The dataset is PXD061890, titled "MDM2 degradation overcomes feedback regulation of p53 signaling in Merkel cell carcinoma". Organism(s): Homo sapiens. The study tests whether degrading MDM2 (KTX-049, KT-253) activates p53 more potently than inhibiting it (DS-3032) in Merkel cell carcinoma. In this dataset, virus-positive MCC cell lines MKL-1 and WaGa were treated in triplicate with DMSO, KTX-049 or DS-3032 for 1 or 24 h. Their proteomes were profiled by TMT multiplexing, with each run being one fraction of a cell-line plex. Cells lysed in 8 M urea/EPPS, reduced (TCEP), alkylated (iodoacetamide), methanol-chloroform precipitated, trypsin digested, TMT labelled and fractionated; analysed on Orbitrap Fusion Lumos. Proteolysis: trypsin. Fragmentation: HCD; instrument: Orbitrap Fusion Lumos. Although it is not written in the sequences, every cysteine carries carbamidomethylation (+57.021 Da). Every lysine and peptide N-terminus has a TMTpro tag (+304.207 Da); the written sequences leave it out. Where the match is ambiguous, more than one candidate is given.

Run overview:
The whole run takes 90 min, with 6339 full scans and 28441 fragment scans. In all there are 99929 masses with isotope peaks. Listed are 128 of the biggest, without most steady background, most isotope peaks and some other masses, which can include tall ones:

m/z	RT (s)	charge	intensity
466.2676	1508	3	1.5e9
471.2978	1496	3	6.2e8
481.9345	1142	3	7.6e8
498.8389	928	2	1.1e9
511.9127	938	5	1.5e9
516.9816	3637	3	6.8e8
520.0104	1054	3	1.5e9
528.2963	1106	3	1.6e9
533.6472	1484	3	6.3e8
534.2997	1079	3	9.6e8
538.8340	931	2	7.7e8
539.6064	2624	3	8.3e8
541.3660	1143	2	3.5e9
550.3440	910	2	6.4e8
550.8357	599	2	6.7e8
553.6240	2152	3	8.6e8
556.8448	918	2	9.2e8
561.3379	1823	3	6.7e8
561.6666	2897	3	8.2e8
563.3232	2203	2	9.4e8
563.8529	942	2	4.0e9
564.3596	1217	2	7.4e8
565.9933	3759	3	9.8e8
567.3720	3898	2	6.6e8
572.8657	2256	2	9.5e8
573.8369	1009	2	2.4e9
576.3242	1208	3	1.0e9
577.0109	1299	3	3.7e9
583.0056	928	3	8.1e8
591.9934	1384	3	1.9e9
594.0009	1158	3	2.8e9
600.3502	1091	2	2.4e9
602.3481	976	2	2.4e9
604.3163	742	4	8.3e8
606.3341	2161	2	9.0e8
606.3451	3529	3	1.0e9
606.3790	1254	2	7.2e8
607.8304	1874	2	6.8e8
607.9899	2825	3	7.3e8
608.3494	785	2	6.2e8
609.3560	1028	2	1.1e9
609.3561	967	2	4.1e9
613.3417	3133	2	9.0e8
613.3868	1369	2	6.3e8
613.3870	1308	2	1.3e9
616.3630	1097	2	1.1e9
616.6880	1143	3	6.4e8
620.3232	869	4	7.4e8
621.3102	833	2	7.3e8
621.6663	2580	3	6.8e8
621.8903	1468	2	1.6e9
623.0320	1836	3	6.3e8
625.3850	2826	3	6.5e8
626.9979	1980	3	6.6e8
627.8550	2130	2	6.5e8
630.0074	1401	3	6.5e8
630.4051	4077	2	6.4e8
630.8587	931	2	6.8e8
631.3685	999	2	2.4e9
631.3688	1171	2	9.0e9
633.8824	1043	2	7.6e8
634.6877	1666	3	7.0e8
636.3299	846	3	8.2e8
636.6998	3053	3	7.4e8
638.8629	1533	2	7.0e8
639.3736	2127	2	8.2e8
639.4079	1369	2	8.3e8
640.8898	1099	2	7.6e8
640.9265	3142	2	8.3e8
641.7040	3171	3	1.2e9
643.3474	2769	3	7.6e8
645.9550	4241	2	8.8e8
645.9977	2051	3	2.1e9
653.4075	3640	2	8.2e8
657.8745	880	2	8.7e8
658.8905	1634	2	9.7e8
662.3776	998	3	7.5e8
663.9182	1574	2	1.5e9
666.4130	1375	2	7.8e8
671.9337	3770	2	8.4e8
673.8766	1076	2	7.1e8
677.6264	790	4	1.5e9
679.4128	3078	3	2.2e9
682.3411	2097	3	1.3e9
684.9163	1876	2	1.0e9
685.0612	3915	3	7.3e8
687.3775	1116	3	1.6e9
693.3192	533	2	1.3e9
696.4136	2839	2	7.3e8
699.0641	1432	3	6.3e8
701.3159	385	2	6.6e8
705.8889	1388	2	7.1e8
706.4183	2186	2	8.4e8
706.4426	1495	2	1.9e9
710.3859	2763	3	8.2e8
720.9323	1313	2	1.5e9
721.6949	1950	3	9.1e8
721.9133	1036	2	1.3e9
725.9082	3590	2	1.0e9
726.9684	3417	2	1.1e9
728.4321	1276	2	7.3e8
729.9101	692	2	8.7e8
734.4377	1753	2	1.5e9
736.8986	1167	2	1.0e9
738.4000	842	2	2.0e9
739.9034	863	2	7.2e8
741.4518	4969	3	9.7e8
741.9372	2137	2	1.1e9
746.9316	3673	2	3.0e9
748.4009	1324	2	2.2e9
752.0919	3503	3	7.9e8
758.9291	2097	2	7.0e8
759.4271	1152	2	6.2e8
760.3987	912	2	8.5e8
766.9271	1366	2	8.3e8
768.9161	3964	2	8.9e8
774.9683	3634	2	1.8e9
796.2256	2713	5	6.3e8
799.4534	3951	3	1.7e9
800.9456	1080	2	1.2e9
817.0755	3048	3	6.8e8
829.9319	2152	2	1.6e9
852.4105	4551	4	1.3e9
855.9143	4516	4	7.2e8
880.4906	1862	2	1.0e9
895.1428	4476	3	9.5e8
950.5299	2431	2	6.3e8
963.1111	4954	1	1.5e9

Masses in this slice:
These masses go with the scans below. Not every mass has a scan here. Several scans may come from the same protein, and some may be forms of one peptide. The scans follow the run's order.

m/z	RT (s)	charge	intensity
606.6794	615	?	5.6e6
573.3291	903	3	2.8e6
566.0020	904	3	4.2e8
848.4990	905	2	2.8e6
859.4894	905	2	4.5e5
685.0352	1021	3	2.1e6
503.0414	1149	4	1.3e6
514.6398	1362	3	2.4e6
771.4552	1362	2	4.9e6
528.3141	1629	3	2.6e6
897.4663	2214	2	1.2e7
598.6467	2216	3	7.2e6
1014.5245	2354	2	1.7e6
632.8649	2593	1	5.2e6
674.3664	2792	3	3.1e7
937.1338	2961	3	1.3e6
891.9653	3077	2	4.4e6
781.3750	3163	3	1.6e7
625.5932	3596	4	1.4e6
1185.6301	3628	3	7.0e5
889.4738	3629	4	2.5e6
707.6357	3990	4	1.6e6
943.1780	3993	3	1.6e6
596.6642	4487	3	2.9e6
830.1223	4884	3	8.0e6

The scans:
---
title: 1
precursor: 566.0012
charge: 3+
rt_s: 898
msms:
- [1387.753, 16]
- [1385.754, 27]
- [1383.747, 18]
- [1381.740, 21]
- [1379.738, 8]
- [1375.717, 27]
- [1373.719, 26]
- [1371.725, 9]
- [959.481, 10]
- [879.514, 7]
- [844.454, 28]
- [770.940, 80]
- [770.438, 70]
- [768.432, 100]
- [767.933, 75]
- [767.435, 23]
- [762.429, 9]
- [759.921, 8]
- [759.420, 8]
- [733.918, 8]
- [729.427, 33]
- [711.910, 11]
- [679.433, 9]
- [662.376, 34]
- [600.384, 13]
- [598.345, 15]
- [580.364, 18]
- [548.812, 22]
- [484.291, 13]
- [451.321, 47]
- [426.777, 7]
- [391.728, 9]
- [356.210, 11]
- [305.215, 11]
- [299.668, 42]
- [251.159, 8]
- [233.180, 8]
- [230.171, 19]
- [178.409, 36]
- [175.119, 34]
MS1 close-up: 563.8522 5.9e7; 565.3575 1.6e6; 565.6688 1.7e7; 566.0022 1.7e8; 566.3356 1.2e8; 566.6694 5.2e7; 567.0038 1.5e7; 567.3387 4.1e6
Peptide call: KDDEVQVVR
Assignment confidence: 99%
Runners-up: nothing close
Protein: Ribosomal protein uL24-like (RPL26L1, Q9UNX3) (or a close relative)
Marked peaks: 175.119 y1 | 251.159 y4^2 | 305.215 cleaved tag | 356.210 y6-H2O^2 | 426.777 b2^2 | 484.291 b3^2 | 548.812 b4^2 | 598.345 b5^2 | 600.384 y5 | 662.376 b6^2 | 711.910 b7^2 | 729.427 y6 | 844.454 y7 | 959.481 y8

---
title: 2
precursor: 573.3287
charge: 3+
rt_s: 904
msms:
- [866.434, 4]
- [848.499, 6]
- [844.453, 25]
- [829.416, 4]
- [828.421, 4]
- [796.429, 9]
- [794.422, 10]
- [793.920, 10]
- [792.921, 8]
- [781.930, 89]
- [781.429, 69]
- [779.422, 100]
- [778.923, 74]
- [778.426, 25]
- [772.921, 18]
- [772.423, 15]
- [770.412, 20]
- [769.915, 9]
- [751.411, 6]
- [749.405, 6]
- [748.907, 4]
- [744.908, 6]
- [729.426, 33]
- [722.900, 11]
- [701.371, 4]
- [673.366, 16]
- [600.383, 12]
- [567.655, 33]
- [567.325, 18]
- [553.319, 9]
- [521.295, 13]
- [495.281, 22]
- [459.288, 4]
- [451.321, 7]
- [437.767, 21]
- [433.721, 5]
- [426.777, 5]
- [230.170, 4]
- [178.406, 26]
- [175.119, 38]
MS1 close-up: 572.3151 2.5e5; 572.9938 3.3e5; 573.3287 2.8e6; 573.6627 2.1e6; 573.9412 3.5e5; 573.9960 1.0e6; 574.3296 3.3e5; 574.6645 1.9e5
Against scan 1, this peptide measures about 21.98 Da heavier. Shared peaks include scan 1's b2^2, y1 and y5. Shifted by that mass, divided by the ion's charge: that scan's b6^2 to 673.366, b7^2 to 722.900, y6 to 751.411, y7 to 866.434.
Peptide call: KDDEVQVVR + a sodium ion in place of a proton (+21.982 Da) (site open)
Assignment confidence: 90%
Runners-up: nothing close
Protein: Ribosomal protein uL24-like (RPL26L1, Q9UNX3) (or a close relative)
Marked peaks: 175.119 y1 | 426.777 b2^2 | 433.721 y7^2 | 567.325 precursor-H2O^3 | 567.655 precursor-NH3^3 | 600.383 y5 | 673.366 b6^2 | 722.900 b7^2 | 751.411 y6 | 866.434 y7

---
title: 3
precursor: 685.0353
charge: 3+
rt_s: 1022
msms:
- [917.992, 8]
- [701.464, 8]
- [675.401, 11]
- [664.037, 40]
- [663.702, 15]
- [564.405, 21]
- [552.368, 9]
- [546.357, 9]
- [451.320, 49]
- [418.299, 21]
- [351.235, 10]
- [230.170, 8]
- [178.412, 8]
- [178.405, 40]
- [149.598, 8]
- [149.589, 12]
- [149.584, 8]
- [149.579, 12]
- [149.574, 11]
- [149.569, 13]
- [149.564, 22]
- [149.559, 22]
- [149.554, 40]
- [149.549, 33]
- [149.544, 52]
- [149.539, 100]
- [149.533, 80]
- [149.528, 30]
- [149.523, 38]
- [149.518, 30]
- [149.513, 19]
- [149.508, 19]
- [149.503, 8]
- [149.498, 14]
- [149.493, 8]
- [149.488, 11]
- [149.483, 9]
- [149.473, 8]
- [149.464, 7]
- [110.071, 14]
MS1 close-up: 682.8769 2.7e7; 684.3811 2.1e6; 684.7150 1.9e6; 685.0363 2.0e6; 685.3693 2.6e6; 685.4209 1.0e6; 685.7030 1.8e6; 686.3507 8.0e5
Peptide call: IQEM(+15.99)QEASDHLK
Assignment confidence: 99%
Runners-up: nothing close
Protein: Unconventional myosin-Vc (MYO5C, Q9NQX4)
Marked peaks: 110.071 immonium H | 351.235 y3^2 | 418.299 b1 | 451.320 y1 | 546.357 b2 | 564.405 y2 | 663.702 precursor-CH4SO^3 | 675.401 b3 | 701.464 y3

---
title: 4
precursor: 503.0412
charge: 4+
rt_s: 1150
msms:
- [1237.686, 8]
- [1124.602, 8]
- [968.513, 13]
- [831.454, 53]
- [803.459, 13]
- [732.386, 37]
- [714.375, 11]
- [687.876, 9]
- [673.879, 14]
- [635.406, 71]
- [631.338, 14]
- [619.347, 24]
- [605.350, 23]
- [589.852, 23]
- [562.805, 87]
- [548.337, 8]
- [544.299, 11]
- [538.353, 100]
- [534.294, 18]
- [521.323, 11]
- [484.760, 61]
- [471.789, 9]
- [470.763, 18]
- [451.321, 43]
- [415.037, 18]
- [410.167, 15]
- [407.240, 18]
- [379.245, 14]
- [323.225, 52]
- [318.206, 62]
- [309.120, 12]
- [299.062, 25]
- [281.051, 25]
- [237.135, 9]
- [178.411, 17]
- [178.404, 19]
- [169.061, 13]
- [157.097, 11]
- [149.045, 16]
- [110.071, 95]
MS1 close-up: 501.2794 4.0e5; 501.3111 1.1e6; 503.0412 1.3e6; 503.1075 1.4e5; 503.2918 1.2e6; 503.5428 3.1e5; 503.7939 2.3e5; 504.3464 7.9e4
Peptide call: AN(-17.03)GTTVHVGIHPSK
Assignment confidence: 70%
Runners-up: nothing close
Protein: Ribosomal protein uL24-like (RPL26L1, Q9UNX3) (or a close relative), if the peptide is right
Marked peaks: 110.071 immonium H | 157.097 internal VG | 237.135 internal VH | 318.206 y3^2 | 407.240 internal HVGI | 451.321 y1 | 471.789 y6^2 | 484.760 b7^2 | 521.323 y7^2 | 534.294 b8^2 | 538.353 y2 | 562.805 b9^2 | 589.852 y8^2 | 619.347 b10^2 | 631.338 b4 | 635.406 y3 | 687.876 b11^2 | 714.375 b5-H2O | 732.386 b5 | 803.459 a6 | 831.454 b6 | 968.513 b7 | 1124.602 b9 | 1237.686 b10

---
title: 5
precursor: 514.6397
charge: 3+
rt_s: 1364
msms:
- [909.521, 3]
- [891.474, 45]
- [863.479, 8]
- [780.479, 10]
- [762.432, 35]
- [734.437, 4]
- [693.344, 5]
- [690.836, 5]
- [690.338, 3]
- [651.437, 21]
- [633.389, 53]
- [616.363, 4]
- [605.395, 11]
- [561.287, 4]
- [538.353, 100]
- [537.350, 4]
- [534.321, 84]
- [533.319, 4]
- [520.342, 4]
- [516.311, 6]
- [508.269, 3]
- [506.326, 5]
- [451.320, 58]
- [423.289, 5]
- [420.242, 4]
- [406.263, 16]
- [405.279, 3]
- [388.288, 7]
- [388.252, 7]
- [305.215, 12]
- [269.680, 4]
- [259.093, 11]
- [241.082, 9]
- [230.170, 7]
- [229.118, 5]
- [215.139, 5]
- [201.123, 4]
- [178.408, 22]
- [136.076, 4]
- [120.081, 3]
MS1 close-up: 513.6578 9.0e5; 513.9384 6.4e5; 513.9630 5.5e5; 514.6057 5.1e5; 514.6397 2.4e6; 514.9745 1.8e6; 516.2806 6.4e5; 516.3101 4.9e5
Peptide call: TQVEELSK
Assignment confidence: 99%
Runners-up: nothing close
Protein: Angiogenic factor with G patch and FHA domains 1 (AGGF1, Q8N302)
Marked peaks: 201.123 internal LS | 229.118 internal VE | 241.082 internal EE-H2O | 259.093 internal EE | 269.680 y2^2 | 305.215 cleaved tag | 406.263 b1 | 451.320 y1 | 506.326 a2 | 516.311 b2-H2O | 520.342 y2-H2O | 534.321 b2 | 538.353 y2 | 605.395 a3 | 616.363 b3-NH3 | 633.389 b3 | 651.437 y3 | 734.437 a4 | 762.432 b4 | 780.479 y4 | 863.479 a5 | 891.474 b5 | 909.521 y5

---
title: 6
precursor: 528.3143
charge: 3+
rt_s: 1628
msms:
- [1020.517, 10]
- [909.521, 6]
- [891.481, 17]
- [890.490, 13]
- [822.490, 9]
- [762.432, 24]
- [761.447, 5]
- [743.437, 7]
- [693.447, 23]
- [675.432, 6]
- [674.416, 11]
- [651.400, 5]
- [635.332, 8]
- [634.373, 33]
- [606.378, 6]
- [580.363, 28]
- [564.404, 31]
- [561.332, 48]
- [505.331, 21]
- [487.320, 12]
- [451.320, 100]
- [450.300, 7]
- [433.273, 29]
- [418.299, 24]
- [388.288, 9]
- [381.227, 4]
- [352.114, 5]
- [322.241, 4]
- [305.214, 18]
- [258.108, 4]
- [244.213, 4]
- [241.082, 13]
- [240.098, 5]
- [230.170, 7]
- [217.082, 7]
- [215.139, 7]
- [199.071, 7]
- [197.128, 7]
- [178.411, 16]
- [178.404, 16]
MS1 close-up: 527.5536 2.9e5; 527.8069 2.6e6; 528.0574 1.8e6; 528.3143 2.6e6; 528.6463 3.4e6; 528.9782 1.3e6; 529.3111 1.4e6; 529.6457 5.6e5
Peptide call: QQISELEK
Assignment confidence: 99%
Runners-up: nothing close
Protein: Unconventional myosin-Vc (MYO5C, Q9NQX4)
Marked peaks: 199.071 internal SE-H2O | 217.082 internal SE | 305.214 cleaved tag | 433.273 b1 | 451.320 y1 | 561.332 b2 | 580.363 y2 | 674.416 b3 | 675.432 y3-H2O | 693.447 y3 | 743.437 b4-H2O | 761.447 b4 | 822.490 y4 | 890.490 b5 | 909.521 y5

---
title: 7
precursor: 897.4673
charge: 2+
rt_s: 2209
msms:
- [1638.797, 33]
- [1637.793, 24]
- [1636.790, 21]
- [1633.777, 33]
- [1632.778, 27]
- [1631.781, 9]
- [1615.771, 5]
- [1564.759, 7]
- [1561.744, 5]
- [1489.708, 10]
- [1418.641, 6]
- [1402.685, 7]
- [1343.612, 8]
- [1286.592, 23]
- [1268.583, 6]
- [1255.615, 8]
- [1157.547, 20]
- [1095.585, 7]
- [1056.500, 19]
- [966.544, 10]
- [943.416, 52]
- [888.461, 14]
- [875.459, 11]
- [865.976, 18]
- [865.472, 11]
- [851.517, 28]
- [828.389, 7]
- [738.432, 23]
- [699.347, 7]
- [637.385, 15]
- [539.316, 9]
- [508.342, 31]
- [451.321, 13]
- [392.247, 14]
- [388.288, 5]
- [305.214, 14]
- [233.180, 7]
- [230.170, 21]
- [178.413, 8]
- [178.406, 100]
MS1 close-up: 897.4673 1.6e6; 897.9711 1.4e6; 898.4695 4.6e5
Peptide call: SFCEDLTEGK
Assignment confidence: 99%
Runners-up: nothing close
Protein: Geranylgeranyl pyrophosphate synthase (GGPS1, O95749)
Marked peaks: 305.214 cleaved tag | 392.247 b1 | 451.321 y1 | 508.342 y2 | 539.316 b2 | 637.385 y3 | 699.347 b3 | 738.432 y4 | 828.389 b4 | 851.517 y5 | 888.461 precursor-H2O^2 | 943.416 b5 | 966.544 y6 | 1056.500 b6 | 1095.585 y7 | 1157.547 b7 | 1255.615 y8 | 1268.583 b8-H2O | 1286.592 b8 | 1343.612 b9 | 1402.685 y9

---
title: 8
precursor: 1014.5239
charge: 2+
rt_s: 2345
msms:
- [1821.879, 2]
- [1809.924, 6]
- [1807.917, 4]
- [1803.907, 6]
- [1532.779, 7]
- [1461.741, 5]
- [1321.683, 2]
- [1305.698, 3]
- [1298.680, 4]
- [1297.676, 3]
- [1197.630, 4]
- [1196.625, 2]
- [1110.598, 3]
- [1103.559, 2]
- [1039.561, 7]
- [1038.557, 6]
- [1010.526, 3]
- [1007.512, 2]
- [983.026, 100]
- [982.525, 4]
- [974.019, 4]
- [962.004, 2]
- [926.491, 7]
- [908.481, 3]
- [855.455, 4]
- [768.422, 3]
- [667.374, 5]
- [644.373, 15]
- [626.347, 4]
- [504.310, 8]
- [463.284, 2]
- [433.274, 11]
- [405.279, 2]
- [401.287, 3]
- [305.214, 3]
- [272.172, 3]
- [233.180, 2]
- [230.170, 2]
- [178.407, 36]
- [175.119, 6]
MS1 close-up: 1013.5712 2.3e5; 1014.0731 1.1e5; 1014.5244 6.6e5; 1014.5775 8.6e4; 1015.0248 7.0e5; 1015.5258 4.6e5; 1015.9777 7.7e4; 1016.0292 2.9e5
Peptide call: QAYTSAPM(+15.99)VDNELLR
Assignment confidence: 99%
Runners-up: nothing close
Protein: Zinc finger CCCH domain-containing protein 13 (ZC3H13, Q5T200)
Marked peaks: 175.119 y1 | 305.214 cleaved tag | 401.287 y3 | 405.279 a1 | 433.274 b1 | 504.310 b2 | 644.373 y5 | 667.374 b3 | 768.422 b4 | 855.455 b5 | 908.481 b6-H2O | 926.491 b6 | 982.525 precursor-CH4SO^2 | 1038.557 y9-CH4SO | 1039.561 y9-CH4SO isotope | 1196.625 y11-CH4SO | 1297.676 y12-CH4SO

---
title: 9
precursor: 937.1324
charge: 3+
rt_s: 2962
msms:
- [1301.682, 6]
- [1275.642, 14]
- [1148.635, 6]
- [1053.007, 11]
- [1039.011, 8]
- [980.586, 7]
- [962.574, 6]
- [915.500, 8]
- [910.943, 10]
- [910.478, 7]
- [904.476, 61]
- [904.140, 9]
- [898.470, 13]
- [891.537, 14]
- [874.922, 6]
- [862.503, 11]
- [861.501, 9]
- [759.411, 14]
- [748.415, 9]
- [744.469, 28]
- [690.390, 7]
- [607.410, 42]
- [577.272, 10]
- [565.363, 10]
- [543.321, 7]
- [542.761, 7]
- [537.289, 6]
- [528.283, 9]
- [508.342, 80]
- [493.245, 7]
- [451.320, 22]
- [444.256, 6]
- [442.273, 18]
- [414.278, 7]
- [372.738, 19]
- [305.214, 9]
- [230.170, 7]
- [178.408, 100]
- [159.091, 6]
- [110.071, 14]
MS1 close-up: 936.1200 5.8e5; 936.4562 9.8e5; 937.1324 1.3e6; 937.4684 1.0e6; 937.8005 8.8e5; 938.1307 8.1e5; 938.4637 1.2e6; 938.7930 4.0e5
Peptide call: not identified

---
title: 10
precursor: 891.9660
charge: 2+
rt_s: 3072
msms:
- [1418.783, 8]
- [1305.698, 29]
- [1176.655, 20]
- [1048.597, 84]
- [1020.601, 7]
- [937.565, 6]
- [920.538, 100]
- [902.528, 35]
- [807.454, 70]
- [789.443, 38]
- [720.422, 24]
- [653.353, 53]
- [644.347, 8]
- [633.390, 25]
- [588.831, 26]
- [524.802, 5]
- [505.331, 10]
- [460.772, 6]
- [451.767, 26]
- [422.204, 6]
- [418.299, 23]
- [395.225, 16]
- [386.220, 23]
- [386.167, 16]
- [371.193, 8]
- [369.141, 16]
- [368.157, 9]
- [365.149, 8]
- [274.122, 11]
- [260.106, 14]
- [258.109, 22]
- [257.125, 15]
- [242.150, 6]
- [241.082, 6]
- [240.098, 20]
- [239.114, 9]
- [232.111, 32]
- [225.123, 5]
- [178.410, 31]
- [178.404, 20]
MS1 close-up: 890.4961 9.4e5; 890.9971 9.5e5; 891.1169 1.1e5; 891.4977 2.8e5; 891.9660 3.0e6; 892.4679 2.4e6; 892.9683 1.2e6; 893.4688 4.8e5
Peptide call: LSQSSIQQELCVS
Assignment confidence: 99%
Runners-up: nothing close
Protein: Zinc finger CCCH domain-containing protein 13 (ZC3H13, Q5T200)
Marked peaks: 232.111 internal CV-CO | 240.098 internal QE-H2O | 242.150 internal IQ | 257.125 internal QQ | 258.109 internal QE | 260.106 internal CV | 274.122 internal LC | 365.149 y3 | 368.157 internal QQE-H2O | 371.193 internal QEL | 386.167 internal QQE | 418.299 b1 | 505.331 b2 | 633.390 b3 | 720.422 b4 | 789.443 b5-H2O | 807.454 b5 | 902.528 b6-H2O | 920.538 b6 | 1020.601 a7 | 1048.597 b7 | 1176.655 b8 | 1305.698 b9 | 1418.783 b10

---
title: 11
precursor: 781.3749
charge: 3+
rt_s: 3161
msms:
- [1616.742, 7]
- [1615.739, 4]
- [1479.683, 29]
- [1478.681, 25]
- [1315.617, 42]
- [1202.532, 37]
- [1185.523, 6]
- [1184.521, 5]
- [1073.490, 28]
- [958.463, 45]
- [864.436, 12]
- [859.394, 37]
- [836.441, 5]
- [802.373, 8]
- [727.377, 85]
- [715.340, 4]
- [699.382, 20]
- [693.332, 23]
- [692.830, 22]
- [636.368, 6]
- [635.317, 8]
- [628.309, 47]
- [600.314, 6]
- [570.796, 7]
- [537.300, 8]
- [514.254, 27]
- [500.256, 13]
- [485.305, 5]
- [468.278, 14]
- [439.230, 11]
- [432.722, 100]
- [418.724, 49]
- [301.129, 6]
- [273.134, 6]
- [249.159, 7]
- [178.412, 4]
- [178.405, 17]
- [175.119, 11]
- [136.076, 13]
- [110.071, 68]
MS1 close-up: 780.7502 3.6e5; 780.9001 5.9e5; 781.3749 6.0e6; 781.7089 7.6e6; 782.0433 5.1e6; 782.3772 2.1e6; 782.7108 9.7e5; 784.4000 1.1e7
Peptide call: YCVHYLEDVGSFEYTR
Assignment confidence: 99%
Runners-up: nothing close
Protein: Geranylgeranyl pyrophosphate synthase (GGPS1, O95749)
Marked peaks: 110.071 immonium H | 136.076 immonium Y | 175.119 y1 | 273.134 internal HY-CO | 301.129 internal HY | 432.722 b4^2 | 439.230 y3 | 468.278 b1 | 514.254 b5^2 | 570.796 b6^2 | 600.314 a2 | 628.309 b2 | 635.317 b7^2 | 692.830 b8^2 | 693.332 b8^2 isotope | 699.382 a3 | 715.340 y5 | 727.377 b3 | 802.373 y6 | 836.441 a4 | 859.394 y7 | 864.436 b4 | 958.463 y8 | 1073.490 y9 | 1184.521 y10-H2O | 1185.523 y10-H2O isotope | 1202.532 y10 | 1315.617 y11 | 1478.681 y12 | 1479.683 y12 isotope | 1615.739 y13 | 1616.742 y13 isotope

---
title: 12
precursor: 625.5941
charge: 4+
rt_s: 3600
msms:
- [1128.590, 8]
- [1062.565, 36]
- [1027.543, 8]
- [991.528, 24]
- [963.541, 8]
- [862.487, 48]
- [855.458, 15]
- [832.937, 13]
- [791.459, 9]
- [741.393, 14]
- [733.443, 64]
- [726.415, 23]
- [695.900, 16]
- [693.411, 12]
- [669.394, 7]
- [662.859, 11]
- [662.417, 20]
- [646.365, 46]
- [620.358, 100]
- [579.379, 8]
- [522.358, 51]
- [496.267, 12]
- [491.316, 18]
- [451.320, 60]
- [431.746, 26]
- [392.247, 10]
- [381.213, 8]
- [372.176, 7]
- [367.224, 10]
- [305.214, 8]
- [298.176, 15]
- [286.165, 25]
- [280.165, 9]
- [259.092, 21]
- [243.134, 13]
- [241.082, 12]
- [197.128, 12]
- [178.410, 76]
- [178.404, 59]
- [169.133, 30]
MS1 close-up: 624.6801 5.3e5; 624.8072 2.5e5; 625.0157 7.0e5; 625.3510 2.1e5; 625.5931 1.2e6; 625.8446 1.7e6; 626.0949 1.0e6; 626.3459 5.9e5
Peptide call: SVELEEALPVTTAEGM(+15.99)AK
Assignment confidence: 99%
Runners-up: nothing close
Protein: Histone H1.10 (H1-10, Q92522)
Marked peaks: 169.133 internal PV-CO | 197.128 internal PV | 241.082 internal EE-H2O | 243.134 internal EL | 259.092 internal EE | 280.165 internal PVT-H2O | 298.176 internal PVT | 305.214 cleaved tag | 372.176 internal ELE | 392.247 b1 | 451.320 y1 | 491.316 b2 | 522.358 y2 | 620.358 b3 | 662.417 y4-CH4SO | 662.859 y10^2 | 669.394 y3 | 726.415 y4 | 733.443 b4 | 791.459 y5-CH4SO | 855.458 y5 | 862.487 b5 | 963.541 y7-CH4SO | 991.528 b6 | 1027.543 y7 | 1062.565 b7 | 1128.590 y8

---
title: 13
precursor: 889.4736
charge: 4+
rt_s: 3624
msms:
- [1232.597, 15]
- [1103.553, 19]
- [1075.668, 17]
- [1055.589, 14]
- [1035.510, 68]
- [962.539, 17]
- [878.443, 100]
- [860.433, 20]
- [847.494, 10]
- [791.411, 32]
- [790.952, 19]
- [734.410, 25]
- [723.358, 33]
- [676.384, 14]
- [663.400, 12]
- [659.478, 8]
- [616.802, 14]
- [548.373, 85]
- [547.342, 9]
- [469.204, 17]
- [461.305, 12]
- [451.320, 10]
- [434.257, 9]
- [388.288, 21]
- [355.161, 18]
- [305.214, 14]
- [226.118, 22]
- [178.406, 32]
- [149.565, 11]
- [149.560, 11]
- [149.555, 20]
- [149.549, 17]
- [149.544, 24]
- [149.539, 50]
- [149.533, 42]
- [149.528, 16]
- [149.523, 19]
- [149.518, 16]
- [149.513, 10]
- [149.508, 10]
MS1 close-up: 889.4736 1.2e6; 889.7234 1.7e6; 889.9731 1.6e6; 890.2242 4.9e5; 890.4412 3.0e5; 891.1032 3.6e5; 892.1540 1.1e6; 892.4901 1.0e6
Peptide call: ELEDSPQENVSVTEIIKPCDDPK
Assignment confidence: 99%
Runners-up: nothing close
Protein: DnaJ homolog subfamily C member 21 (DNAJC21, Q5F1R6)
Marked peaks: 226.118 internal PQ | 305.214 cleaved tag | 355.161 internal PQE | 434.257 b1 | 451.320 y1 | 469.204 internal PQEN | 547.342 b2 | 548.373 y2 | 659.478 internal IIK | 663.400 y3 | 676.384 b3 | 734.410 y7^2 | 790.952 y8^2 | 791.411 b4 | 847.494 y9^2 | 860.433 b5-H2O | 878.443 b5 | 962.539 y11^2 | 1035.510 y6 | 1055.589 y13^2 | 1103.553 b7 | 1232.597 b8

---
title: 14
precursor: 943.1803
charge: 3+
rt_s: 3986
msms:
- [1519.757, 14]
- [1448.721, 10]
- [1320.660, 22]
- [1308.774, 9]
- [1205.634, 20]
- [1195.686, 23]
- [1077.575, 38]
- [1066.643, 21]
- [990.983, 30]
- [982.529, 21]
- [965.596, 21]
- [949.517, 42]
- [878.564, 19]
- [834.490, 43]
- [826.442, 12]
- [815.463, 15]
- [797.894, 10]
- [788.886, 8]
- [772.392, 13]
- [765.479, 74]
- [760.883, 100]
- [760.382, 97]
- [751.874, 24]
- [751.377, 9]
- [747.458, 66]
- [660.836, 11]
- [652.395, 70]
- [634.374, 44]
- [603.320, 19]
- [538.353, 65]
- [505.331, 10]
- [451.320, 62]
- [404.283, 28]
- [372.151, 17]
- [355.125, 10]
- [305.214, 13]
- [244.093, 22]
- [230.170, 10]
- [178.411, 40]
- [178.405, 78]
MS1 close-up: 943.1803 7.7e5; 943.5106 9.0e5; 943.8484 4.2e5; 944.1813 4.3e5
Peptide call: VTELSDQQDQAIETSILNSK
Assignment confidence: 99%
Runners-up: nothing close
Protein: Angiogenic factor with G patch and FHA domains 1 (AGGF1, Q8N302)
Marked peaks: 244.093 internal DQ | 305.214 cleaved tag | 372.151 internal DQQ | 404.283 b1 | 451.320 y1 | 505.331 b2 | 538.353 y2 | 634.374 b3 | 652.395 y3 | 747.458 b4 | 765.479 y4 | 834.490 b5 | 878.564 y5 | 949.517 b6 | 965.596 y6 | 1066.643 y7 | 1077.575 b7 | 1195.686 y8 | 1205.634 b8 | 1308.774 y9 | 1320.660 b9 | 1448.721 b10 | 1519.757 b11

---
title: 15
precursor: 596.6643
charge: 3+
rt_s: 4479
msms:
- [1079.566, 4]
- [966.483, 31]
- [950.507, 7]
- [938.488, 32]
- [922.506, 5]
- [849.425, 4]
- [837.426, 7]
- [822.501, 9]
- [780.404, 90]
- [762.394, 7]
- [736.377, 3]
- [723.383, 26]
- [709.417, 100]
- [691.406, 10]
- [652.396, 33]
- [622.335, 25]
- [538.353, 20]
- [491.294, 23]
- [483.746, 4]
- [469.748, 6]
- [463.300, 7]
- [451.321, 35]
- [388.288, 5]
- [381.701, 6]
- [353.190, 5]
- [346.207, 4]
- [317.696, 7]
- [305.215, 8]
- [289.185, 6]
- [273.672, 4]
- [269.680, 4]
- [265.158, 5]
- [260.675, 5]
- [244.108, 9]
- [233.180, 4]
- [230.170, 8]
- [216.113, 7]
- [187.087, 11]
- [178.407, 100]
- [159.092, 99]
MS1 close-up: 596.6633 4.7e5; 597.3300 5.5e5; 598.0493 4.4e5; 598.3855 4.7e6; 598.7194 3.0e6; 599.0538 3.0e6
Peptide call: WMTGWLGGGSK
Assignment confidence: 99%
Runners-up: nothing close
Protein: Thyroid receptor-interacting protein 11 (TRIP11, Q15643)
Marked peaks: 159.092 immonium W | 216.113 internal GW-CO | 244.108 internal GW | 260.675 y2-H2O^2 | 269.680 y2^2 | 289.185 y3-H2O^2 | 305.215 cleaved tag | 317.696 y4-H2O^2 | 346.207 y5-H2O^2 | 451.321 y1 | 463.300 a1 | 491.294 b1 | 538.353 y2 | 622.335 b2 | 652.396 y4 | 691.406 y5-H2O | 709.417 y5 | 723.383 b3 | 762.394 b4-H2O | 780.404 b4 | 822.501 y6 | 938.488 a5 | 966.483 b5 | 1079.566 b6

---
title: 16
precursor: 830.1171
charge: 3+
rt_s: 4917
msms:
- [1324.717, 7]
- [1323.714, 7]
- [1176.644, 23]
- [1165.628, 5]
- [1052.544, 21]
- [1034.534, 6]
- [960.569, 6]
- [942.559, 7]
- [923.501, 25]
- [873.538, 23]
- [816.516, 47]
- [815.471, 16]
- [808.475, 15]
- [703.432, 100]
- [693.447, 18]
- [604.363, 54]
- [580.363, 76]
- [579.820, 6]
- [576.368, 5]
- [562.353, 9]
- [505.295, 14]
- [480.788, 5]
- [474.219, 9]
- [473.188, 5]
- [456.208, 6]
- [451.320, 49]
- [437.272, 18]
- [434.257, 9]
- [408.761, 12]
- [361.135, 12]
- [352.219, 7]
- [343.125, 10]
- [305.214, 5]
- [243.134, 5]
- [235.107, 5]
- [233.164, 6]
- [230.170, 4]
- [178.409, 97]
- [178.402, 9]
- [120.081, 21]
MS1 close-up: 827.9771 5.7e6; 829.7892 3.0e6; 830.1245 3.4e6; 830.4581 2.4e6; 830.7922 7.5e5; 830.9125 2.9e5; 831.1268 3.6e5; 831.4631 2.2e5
Peptide call: EAVVLGSTDFLEDDIEK
Assignment confidence: 99%
Runners-up: nothing close
Protein: Deubiquitinase DESI2 (DESI2, Q9BSY9)
Marked peaks: 120.081 immonium F | 243.134 internal LE | 305.214 cleaved tag | 361.135 internal GSTD | 434.257 b1 | 451.320 y1 | 473.188 internal LEDD | 505.295 b2 | 562.353 y2-H2O | 576.368 a3 | 580.363 y2 | 604.363 b3 | 693.447 y3 | 703.432 b4 | 808.475 y4 | 816.516 b5 | 873.538 b6 | 923.501 y5 | 942.559 b7-H2O | 960.569 b7 | 1034.534 y6-H2O | 1052.544 y6 | 1165.628 y7 | 1176.644 b9 | 1323.714 b10 | 1324.717 b10 isotope

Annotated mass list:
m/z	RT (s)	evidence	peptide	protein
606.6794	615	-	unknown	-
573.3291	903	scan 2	KDDEVQVVR with a sodium ion in place of a proton (+21.982 Da) (unlocalised)	RPL26L1 (or a close relative)
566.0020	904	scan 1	KDDEVQVVR	RPL26L1 (or a close relative)
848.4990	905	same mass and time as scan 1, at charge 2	KDDEVQVVR	RPL26L1 (or a close relative)
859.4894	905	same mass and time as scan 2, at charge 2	KDDEVQVVR + a sodium ion in place of a proton (+21.982 Da) (site open)	RPL26L1 (or a close relative)
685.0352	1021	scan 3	IQEM(+15.99)QEASDHLK	MYO5C
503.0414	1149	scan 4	AN(-17.03)GTTVHVGIHPSK (uncertain)	RPL26L1 (or a close relative), if the peptide is right
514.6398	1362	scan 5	TQVEELSK	AGGF1
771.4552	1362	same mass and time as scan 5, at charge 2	TQVEELSK	AGGF1
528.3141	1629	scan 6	QQISELEK	MYO5C
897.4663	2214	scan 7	SFCEDLTEGK	GGPS1
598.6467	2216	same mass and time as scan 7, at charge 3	SFCEDLTEGK	GGPS1
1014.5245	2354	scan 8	QAYTSAPM(+15.99)VDNELLR	ZC3H13
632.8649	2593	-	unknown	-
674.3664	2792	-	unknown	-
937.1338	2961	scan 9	unknown	-
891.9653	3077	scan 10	LSQSSIQQELCVS	ZC3H13
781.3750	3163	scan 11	YCVHYLEDVGSFEYTR	GGPS1
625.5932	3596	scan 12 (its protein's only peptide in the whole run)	SVELEEALPVTTAEGM(+15.99)AK	H1-10 (rests on one peptide)
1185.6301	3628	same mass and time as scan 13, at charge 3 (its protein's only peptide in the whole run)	ELEDSPQENVSVTEIIKPCDDPK	DNAJC21 (rests on one peptide)
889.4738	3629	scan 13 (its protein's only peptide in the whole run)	ELEDSPQENVSVTEIIKPCDDPK	DNAJC21 (rests on one peptide)
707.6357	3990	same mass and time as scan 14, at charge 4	VTELSDQQDQAIETSILNSK	AGGF1
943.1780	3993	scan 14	VTELSDQQDQAIETSILNSK	AGGF1
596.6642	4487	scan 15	WMTGWLGGGSK	TRIP11
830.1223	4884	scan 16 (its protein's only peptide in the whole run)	EAVVLGSTDFLEDDIEK	DESI2 (rests on one peptide)

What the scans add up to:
- Scans 3 and 6: 2 peptides of Unconventional myosin-Vc (MYO5C, Q9NQX4). These scans cover residues 1216-1223 and 1282-1293 of its 1742 residues.
- Scans 5 and 14: 2 peptides of Angiogenic factor with G patch and FHA domains 1 (AGGF1, Q8N302). These scans cover residues 69-76 and 121-140 of its 714 residues.
- Scans 7 and 11: 2 peptides of Geranylgeranyl pyrophosphate synthase (GGPS1, O95749). These scans cover residues 203-212 and 246-261 of its 300 residues.
- Scans 8 and 10: 2 peptides of Zinc finger CCCH domain-containing protein 13 (ZC3H13, Q5T200). These scans cover residues 1617-1631 and 1656-1668 of its 1668 residues.